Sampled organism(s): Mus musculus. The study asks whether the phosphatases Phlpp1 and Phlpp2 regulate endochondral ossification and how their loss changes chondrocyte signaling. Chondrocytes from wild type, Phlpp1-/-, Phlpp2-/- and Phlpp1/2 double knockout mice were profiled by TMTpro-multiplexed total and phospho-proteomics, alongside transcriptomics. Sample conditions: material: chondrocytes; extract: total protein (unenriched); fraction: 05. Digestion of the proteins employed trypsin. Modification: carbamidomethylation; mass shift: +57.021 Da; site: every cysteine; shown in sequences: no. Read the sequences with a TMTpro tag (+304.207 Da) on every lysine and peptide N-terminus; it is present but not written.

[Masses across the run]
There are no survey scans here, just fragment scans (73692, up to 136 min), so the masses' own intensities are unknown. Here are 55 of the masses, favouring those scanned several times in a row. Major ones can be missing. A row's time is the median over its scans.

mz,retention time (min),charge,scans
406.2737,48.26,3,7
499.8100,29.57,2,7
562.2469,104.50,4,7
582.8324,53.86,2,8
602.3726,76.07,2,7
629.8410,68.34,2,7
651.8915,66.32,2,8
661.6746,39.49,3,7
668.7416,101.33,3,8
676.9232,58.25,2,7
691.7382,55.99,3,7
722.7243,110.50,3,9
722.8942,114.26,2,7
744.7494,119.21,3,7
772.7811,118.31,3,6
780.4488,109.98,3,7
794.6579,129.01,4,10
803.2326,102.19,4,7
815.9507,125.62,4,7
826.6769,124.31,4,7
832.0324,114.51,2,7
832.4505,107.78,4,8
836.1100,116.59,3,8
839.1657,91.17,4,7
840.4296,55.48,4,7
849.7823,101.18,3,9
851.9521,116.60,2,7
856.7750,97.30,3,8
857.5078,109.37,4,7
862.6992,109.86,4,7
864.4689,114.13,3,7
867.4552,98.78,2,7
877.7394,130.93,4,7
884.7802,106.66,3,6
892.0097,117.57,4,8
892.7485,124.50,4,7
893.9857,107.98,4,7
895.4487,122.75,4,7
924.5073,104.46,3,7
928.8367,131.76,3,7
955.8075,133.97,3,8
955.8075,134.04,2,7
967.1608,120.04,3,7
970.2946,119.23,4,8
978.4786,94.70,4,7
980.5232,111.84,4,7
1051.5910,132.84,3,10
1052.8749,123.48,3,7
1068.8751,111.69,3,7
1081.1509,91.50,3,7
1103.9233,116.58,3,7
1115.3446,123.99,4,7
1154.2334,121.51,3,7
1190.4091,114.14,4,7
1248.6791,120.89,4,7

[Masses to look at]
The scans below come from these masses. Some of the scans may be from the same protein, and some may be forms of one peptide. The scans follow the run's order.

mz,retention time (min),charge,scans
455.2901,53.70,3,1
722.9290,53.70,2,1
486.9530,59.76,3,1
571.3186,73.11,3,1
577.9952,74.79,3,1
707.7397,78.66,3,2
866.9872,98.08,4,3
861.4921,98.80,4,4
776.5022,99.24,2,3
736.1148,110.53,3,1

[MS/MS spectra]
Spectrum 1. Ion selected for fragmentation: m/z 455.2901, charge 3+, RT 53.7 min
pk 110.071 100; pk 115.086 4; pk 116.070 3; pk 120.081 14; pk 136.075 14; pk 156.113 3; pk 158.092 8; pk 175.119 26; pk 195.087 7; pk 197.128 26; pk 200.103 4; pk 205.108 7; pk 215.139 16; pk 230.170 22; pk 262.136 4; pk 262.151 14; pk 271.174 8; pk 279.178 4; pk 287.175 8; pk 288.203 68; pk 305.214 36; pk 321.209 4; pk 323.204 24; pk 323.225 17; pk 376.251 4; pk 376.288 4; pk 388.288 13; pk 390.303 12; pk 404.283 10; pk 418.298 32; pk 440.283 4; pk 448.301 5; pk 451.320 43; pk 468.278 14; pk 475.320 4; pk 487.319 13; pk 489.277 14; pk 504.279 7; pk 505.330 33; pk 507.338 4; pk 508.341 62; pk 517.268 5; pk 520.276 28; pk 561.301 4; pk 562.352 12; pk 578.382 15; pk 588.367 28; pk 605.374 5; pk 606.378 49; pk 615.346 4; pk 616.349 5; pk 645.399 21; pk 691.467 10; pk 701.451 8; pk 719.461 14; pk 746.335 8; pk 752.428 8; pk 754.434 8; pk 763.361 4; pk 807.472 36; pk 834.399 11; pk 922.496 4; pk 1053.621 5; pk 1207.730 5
Peak assignments: y1 +K 451.320, y2 +G 508.341, y3 +H 645.399, y3²⁺ 323.204, b1 +L 418.298, b2 +S 505.330, b3 +T 606.378, b4 +I 719.461, b2-H2O 487.319, b3-H2O 588.367, b4-H2O 701.451, a1 390.303, a3 578.382, a4 691.467, int(HG) 195.087, int(TI-H2O) 197.128, int(TI) 215.139, immonium H 110.071, whole tag 305.214
Proposed peptide: LSTIHGK
P(correct): 0.99
From: Dedicator of cytokinesis protein 7 (Dock7, Q8R1A4)

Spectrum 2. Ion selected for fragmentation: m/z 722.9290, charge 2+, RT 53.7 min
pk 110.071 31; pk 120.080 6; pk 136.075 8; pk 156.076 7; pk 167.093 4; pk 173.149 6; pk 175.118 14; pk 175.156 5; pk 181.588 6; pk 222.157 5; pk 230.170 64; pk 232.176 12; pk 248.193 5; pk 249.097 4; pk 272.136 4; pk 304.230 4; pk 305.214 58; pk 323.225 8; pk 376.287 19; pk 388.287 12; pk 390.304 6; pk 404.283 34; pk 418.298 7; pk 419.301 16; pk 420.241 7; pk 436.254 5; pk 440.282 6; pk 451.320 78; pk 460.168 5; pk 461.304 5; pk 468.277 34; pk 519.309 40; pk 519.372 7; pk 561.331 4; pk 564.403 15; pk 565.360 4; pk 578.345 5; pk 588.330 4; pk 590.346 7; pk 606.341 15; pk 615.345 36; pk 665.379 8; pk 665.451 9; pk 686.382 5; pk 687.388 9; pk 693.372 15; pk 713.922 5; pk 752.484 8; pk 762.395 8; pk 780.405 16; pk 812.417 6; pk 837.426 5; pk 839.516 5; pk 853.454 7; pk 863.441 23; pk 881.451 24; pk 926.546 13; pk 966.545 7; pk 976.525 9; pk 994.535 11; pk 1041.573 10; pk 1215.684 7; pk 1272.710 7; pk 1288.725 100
Peak assignments: y1 +K 451.320, y2 +I 564.403, y3 +T 665.451, y4 +S 752.484, y5 +S 839.516, y6 +S 926.546, y7 +D 1041.573, b1 +V 404.283, b2 +D 519.309, b3 +S 606.341, b4 +S 693.372, b5 +S 780.405, b6 +T 881.451, b7 +I 994.535, b3-H2O 588.330, b5-H2O 762.395, b6-H2O 863.441, b7-H2O 976.525, a1 376.287, a3 578.345, a4 665.379, a6 853.454, a7 966.545, p-H2O²⁺ 713.922, whole tag 305.214
Proposed peptide: VDSSSTIK
P(correct): 0.99
From: Zinc finger protein 185 (Znf185, Q62394)

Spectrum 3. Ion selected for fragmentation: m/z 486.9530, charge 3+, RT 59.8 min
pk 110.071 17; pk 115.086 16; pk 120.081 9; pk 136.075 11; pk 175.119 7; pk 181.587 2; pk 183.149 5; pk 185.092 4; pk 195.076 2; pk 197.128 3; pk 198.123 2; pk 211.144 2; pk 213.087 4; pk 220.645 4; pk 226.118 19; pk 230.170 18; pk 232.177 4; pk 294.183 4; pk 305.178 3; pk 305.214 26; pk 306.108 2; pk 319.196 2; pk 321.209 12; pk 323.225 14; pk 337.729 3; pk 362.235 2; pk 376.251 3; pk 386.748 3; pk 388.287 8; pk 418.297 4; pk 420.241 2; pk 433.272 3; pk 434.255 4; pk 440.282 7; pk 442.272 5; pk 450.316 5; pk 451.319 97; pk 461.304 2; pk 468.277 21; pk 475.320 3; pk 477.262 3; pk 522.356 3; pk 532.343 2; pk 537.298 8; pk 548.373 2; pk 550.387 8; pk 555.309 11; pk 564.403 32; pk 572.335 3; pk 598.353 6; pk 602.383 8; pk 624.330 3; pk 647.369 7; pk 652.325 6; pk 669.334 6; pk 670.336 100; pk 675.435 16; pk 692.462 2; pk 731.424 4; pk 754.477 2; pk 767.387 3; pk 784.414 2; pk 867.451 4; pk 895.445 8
Peak assignments: y1 +K 451.319, y2 +I 564.403, y3 +Q 692.462, b1 +Y 468.277, b2 +S 555.309, b3 +D 670.336, b4 +P 767.387, b5 +Q 895.445, y3-NH3 675.435, y4-NH3²⁺ 386.748, b2-H2O 537.298, b3-H2O 652.325, a1 440.282, a5 867.451, int(DP-CO) 185.092, int(PQ-CO) 198.123, int(DP) 213.087, int(PQ) 226.118, immonium Y 136.075, whole tag 305.214
Proposed peptide: YSDPQIK
P(correct): 0.99
From: Dedicator of cytokinesis protein 7 (Dock7, Q8R1A4)

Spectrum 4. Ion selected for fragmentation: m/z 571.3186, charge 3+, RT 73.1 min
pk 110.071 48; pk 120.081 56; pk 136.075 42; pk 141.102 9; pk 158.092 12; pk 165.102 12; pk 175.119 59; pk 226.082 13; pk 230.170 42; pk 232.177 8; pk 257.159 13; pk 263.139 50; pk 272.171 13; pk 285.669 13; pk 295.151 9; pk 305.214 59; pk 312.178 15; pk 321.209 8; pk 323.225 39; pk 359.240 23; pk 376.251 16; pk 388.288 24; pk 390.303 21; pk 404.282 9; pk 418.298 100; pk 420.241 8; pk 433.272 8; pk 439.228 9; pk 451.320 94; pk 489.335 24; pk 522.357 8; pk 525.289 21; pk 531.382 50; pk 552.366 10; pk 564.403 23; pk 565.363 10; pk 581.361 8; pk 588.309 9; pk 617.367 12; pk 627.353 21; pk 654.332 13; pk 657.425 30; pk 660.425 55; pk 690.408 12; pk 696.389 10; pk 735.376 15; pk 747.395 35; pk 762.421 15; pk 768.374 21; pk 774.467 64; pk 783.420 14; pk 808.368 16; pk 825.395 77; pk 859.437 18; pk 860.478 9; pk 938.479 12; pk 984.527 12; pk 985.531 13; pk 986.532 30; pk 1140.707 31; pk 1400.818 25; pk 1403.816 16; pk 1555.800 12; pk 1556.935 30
Peak assignments: y1 +R 175.119, y2 +H 312.178, y4 +NV 525.289, y5 +E 654.332, y6 +N 768.374, y7 +G 825.395, y8 +L 938.479, b1 +L 418.298, b2 +L 531.382, b3 +E 660.425, b4 +N 774.467, y1-NH3 158.092, y2-NH3 295.151, y7-NH3 808.368, a1 390.303, immonium H 110.071, whole tag 305.214
Proposed peptide: LLENLGNENVHR
P(correct): 0.99
From: Importin subunit beta-1 (Kpnb1, P70168)

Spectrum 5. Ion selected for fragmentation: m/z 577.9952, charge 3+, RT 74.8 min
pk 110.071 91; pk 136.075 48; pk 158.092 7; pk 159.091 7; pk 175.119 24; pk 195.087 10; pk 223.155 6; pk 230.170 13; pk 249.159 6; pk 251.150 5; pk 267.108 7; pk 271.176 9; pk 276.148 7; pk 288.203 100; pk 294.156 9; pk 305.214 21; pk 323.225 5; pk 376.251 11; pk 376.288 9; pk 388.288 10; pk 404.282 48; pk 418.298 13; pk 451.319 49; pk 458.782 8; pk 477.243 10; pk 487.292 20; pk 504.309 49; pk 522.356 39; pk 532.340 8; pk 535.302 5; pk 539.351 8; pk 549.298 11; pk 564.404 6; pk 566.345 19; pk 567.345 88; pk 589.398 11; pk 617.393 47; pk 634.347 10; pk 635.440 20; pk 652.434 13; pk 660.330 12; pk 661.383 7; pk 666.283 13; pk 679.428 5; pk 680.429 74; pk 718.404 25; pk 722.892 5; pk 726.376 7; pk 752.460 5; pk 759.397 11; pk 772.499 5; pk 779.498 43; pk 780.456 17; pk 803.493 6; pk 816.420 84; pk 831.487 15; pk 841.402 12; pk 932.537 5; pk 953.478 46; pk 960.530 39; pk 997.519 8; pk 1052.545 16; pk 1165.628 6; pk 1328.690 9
Peak assignments: y1 +R 175.119, y2 +L 288.203, y5 +QED 660.330, y6 +V 759.397, y7 +G 816.420, y8 +H 953.478, y8²⁺ 477.243, y9 +V 1052.545, y10 +I 1165.628, y11 +Y 1328.690, b1 +V 404.282, b2 +Y 567.345, b3 +I 680.429, b4 +V 779.498, b5²⁺ +H 458.782, b6²⁺ +G 487.292, b10²⁺ 722.892, y1-NH3 158.092, y2-NH3 271.176, a1 376.288, a2 539.351, a3 652.434, int(HG) 195.087, int(VHG) 294.156, immonium H 110.071, immonium Y 136.075, whole tag 305.214
Proposed peptide: VYIVHGVQEDLR
P(correct): 0.99
From: Exosome complex exonuclease RRP42 (Exosc7, Q9D0M0)
Likely also present: INEGLEHLAK, 3+, precursor 578.01. Ions: y1 451.319, y2 522.356, b2 532.340, y3 635.440, b3 661.383, b4 718.404, y4 772.499, b5 831.487, b6 960.530

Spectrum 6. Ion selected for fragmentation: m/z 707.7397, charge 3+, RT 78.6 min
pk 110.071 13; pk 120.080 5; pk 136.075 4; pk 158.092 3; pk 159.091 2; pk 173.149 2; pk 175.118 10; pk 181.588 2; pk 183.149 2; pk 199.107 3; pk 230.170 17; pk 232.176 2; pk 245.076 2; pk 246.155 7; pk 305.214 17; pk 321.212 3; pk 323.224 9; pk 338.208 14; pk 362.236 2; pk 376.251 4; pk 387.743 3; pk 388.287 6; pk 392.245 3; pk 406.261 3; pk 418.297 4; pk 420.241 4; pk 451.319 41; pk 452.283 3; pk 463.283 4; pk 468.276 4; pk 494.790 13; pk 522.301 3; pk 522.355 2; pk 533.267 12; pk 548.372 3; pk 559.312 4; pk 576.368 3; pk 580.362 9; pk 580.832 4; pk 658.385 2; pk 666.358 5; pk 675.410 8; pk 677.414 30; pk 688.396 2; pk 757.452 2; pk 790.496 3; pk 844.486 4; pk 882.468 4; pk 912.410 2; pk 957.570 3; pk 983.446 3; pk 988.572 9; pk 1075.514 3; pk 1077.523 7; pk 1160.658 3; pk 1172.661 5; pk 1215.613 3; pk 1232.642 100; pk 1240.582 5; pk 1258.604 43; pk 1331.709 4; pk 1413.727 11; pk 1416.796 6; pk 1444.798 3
Peak assignments: y1 +K 451.319, y2 +E 580.362, y3 +P 677.414, y4 +L 790.496, b3 +RVD 675.410, b3²⁺ 338.208, b4²⁺ +V 387.743, b6 +VD 988.572, b6²⁺ 494.790, b7²⁺ +E 559.312, b8 +D 1232.642, b9 +V 1331.709, b9²⁺ 666.358, b10 +L 1444.798, b3-NH3 658.385, b4-NH3 757.452, b8-NH3 1215.613, a10 1416.796, int(DE) 245.076, whole tag 305.214
Proposed peptide: RVDVVDEDVLPEK
P(correct): 0.99
From: Zinc finger protein 185 (Znf185, Q62394)

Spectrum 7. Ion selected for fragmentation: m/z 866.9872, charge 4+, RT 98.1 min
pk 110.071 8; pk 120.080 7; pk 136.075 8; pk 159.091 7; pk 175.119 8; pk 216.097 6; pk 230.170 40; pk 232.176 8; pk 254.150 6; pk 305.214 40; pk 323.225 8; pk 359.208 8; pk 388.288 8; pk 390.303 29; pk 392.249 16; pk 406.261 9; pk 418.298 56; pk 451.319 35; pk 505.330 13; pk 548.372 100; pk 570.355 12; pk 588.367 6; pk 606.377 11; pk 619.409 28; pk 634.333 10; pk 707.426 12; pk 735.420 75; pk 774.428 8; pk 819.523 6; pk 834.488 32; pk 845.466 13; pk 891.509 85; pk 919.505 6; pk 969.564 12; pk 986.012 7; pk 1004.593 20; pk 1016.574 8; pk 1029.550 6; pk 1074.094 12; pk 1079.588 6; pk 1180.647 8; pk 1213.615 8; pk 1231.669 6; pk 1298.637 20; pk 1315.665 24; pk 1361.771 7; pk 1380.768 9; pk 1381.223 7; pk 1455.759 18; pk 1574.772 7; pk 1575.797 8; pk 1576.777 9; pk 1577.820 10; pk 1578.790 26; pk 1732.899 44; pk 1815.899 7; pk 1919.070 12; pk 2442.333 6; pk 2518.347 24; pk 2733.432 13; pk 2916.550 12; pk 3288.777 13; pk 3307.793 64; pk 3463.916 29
Peak assignments: y1 +K 451.319, y2 +P 548.372, y3 +A 619.409, y5 +SI 819.523, y12 1919.070, y13²⁺ +L 1016.574, y14²⁺ +D 1074.094, y16²⁺ +NV 1180.647, b1 +I 418.298, b2 +S 505.330, b3 +T 606.377, b4 +E 735.420, b5 +V 834.488, b6 +G 891.509, b7 +I 1004.593, b18 2518.347, b20 +QS 2733.432, b3-H2O 588.367, a1 390.303, a4 707.426, int(TN) 216.097, whole tag 305.214
Proposed peptide: ISTEVGITNVDLSTVDKDQSIAPK and a sodium ion in place of a proton (+21.982 Da), position not fixed by the fragments
P(correct): 0.90
From: Dolichyl-diphosphooligosaccharide--protein glycosyltransferase subunit 2 (Rpn2, Q9DBG6)

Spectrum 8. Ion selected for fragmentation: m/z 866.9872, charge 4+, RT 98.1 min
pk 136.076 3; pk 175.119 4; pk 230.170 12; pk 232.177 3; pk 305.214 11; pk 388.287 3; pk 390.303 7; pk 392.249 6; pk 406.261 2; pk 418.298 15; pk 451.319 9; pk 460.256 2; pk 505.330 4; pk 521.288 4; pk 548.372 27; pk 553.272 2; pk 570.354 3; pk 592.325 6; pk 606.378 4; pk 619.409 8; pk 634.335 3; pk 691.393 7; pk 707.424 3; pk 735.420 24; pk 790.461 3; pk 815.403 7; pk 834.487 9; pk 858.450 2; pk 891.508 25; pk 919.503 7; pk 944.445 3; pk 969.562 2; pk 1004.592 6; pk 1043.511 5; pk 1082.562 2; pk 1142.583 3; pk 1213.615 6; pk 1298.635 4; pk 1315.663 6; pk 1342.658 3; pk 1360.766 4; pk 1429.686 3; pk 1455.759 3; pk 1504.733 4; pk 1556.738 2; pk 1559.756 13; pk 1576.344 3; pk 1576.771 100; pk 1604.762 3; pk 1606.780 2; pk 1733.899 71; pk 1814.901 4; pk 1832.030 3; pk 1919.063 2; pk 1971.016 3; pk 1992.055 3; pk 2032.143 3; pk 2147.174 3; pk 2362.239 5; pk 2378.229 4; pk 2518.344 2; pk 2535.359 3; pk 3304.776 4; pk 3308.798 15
Same precursor as scan 7 and at about the same time. Recurring here: that scan's b5, b6, b7, b18, y1, y2, y3 and y12.
Peak assignments: y1 +K 451.319, y2 +P 548.372, y3 +A 619.409, y11 1832.030, y12 +S 1919.063, y13 +L 2032.143, y14 +D 2147.174, b1 +I 418.298, b2 +S 505.330, b3 +T 606.378, b4 +E 735.420, b5 +V 834.487, b6 +G 891.508, b7 +I 1004.592, b16 1971.016, b18 +KD 2518.344, a1 390.303, a4 707.424, whole tag 305.214
Proposed peptide: ISTEVGITNVDLSTVDKDQSIAPK with a sodium ion in place of a proton (+21.982 Da); the site is not settled
P(correct): 0.90
From: Dolichyl-diphosphooligosaccharide--protein glycosyltransferase subunit 2 (Rpn2, Q9DBG6)

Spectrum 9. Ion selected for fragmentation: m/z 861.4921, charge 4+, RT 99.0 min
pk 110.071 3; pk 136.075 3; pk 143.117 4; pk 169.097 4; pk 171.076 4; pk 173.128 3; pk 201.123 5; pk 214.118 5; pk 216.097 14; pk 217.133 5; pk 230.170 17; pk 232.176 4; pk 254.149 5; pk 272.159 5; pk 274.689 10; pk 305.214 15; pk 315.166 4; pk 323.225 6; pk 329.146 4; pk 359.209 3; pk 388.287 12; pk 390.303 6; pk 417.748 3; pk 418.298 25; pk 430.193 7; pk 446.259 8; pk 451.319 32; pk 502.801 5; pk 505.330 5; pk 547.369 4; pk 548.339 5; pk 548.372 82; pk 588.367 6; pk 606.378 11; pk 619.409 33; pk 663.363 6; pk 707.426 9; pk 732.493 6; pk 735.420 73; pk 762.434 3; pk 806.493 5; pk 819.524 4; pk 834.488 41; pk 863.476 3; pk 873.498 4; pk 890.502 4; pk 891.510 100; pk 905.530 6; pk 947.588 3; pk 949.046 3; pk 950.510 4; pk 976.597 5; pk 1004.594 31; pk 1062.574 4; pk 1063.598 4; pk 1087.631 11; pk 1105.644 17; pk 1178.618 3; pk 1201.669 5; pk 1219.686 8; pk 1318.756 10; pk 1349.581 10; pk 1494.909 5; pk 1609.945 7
Relative to scan 7, this peptide measures about 21.98 Da lighter. Recurring here: that scan's b4, b5, b6, b7, y1, y2, y3 and y5.
Peak assignments: y1 +K 451.319, y2 +P 548.372, y2²⁺ 274.689, y3 +A 619.409, y4 +I 732.493, y5 +S 819.524, y6 +Q 947.588, y8 +KD 1494.909, y9 +D 1609.945, y11²⁺ +TV 905.530, y12²⁺ +S 949.046, b1 +I 418.298, b2 +S 505.330, b3 +T 606.378, b4 +E 735.420, b5 +V 834.488, b6 +G 891.510, b7 +I 1004.594, b8 +T 1105.644, b9 +N 1219.686, b10 +V 1318.756, b3-H2O 588.367, b6-H2O 873.498, b8-H2O 1087.631, b9-H2O 1201.669, a1 390.303, a4 707.426, a5 806.493, a7 976.597, int(AP) 169.097, int(LS-CO) 173.128, int(LS) 201.123, int(NV) 214.118, int(TN) 216.097, int(GIT-H2O) 254.149, int(GIT) 272.159, int(TNV) 315.166, int(NVD) 329.146, int(TNVD) 430.193, int(DK) 548.339, int(DKD) 663.363, int(VDKD) 762.434, whole tag 305.214
Proposed peptide: ISTEVGITNVDLSTVDKDQSIAPK
P(correct): 0.99
From: Dolichyl-diphosphooligosaccharide--protein glycosyltransferase subunit 2 (Rpn2, Q9DBG6)

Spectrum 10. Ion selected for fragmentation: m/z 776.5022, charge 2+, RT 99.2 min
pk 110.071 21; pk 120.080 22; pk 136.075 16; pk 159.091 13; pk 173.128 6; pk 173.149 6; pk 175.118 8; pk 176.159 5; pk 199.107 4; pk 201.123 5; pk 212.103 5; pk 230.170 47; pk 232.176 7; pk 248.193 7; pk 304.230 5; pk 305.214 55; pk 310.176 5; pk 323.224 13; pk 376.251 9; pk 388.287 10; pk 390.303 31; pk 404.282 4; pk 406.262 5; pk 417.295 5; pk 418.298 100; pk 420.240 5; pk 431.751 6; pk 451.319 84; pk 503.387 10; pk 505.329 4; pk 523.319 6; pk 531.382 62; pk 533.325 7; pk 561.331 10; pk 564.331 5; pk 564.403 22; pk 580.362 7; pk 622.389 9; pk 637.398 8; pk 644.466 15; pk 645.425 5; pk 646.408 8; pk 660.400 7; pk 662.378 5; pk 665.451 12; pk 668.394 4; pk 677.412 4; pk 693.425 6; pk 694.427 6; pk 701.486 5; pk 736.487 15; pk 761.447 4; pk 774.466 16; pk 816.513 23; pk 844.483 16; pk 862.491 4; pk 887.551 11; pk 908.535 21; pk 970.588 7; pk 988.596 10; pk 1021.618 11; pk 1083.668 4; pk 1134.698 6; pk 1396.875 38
Peak assignments: y1 +K 451.319, y2 +L 564.403, y3 +T 665.451, y4 +A 736.487, y6 +GD 908.535, y7 +I 1021.618, y8 +I 1134.698, b1 +L 418.298, b2 +I 531.382, b3 +I 644.466, b4 +G 701.486, b5 +D 816.513, b6 +A 887.551, b7 +T 988.596, b7-H2O 970.588, b8-H2O 1083.668, a1 390.303, a2 503.387, whole tag 305.214
Proposed peptide: LIIGDATLK
P(correct): 0.99
From: Dolichyl-diphosphooligosaccharide--protein glycosyltransferase subunit 2 (Rpn2, Q9DBG6)

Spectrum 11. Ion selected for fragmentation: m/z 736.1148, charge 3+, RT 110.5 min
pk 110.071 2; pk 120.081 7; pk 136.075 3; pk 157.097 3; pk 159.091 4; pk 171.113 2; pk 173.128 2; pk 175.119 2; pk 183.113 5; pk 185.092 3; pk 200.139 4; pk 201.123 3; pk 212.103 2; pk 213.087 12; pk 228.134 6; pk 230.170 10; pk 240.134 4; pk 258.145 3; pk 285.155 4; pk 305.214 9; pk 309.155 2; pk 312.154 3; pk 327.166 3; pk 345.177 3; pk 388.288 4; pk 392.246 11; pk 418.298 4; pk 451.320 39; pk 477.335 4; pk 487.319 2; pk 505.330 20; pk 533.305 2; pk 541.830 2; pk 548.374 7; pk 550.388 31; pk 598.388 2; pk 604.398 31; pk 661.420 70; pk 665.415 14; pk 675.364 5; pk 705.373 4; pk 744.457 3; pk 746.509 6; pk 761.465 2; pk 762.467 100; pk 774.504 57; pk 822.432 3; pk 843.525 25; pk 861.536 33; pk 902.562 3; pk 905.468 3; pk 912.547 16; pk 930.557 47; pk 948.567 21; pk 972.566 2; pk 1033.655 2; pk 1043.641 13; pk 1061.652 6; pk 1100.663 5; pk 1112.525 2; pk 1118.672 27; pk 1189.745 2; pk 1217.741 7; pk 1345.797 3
Peak assignments: y1 +K 451.320, y2 +V 550.388, y3 +D 665.415, y4 +P 762.467, b1 +S 392.246, b2 +I 505.330, b3 +V 604.398, b4 +G 661.420, b5 +L 774.504, b6 +S 861.536, b7 +S 948.567, b8 +L 1061.652, b9 +G 1118.672, b10 +V 1217.741, b11 +Q 1345.797, y4-H2O 744.457, y6-NH3 972.566, b2-H2O 487.319, b6-H2O 843.525, b7-H2O 930.557, b8-H2O 1043.641, b9-H2O 1100.663, a2 477.335, a5 746.509, a8 1033.655, a10 1189.745, int(VG) 157.097, int(GL) 171.113, int(LS-CO) 173.128, int(LS-H2O) 183.113, int(PD-CO) 185.092, int(VQ-CO) 200.139, int(LS) 201.123, int(PD) 213.087, int(VQ) 228.134, int(GLS-H2O) 240.134, int(GLS) 258.145, int(GVQ) 285.155, int(VPD) 312.154, int(GLSS) 345.177, whole tag 305.214
Proposed peptide: SIVGLSSLGVQVPDVK
P(correct): 0.99
From: Dolichyl-diphosphooligosaccharide--protein glycosyltransferase subunit 2 (Rpn2, Q9DBG6)

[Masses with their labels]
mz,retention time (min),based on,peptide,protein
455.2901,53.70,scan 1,LSTIHGK,Dock7
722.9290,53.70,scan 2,VDSSSTIK,Znf185
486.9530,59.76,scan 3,YSDPQIK,Dock7
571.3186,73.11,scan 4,LLENLGNENVHR,Kpnb1
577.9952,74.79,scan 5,VYIVHGVQEDLR,Exosc7
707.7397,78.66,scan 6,RVDVVDEDVLPEK,Znf185
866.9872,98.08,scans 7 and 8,ISTEVGITNVDLSTVDKDQSIAPK with a sodium ion in place of a proton (+21.982 Da) (unlocalised),Rpn2
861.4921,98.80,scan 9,ISTEVGITNVDLSTVDKDQSIAPK,Rpn2
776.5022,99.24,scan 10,LIIGDATLK,Rpn2
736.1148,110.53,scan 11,SIVGLSSLGVQVPDVK,Rpn2

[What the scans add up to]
- Scans 1 and 3: 2 peptides of Dedicator of cytokinesis protein 7 (Dock7, Q8R1A4). These scans cover residues 1228-1234 and 1804-1810 of its 2130 residues.
- Scans 2 and 6: 2 peptides of Zinc finger protein 185 (Znf185, Q62394). These scans cover residues 79-91 and 230-237 of its 352 residues.
- Scans 7, 8, 9, 10 and 11: 3 peptides of Dolichyl-diphosphooligosaccharide--protein glycosyltransferase subunit 2 (Rpn2, Q9DBG6). These scans cover residues 54-69, 369-392 and 483-491 of its 631 residues.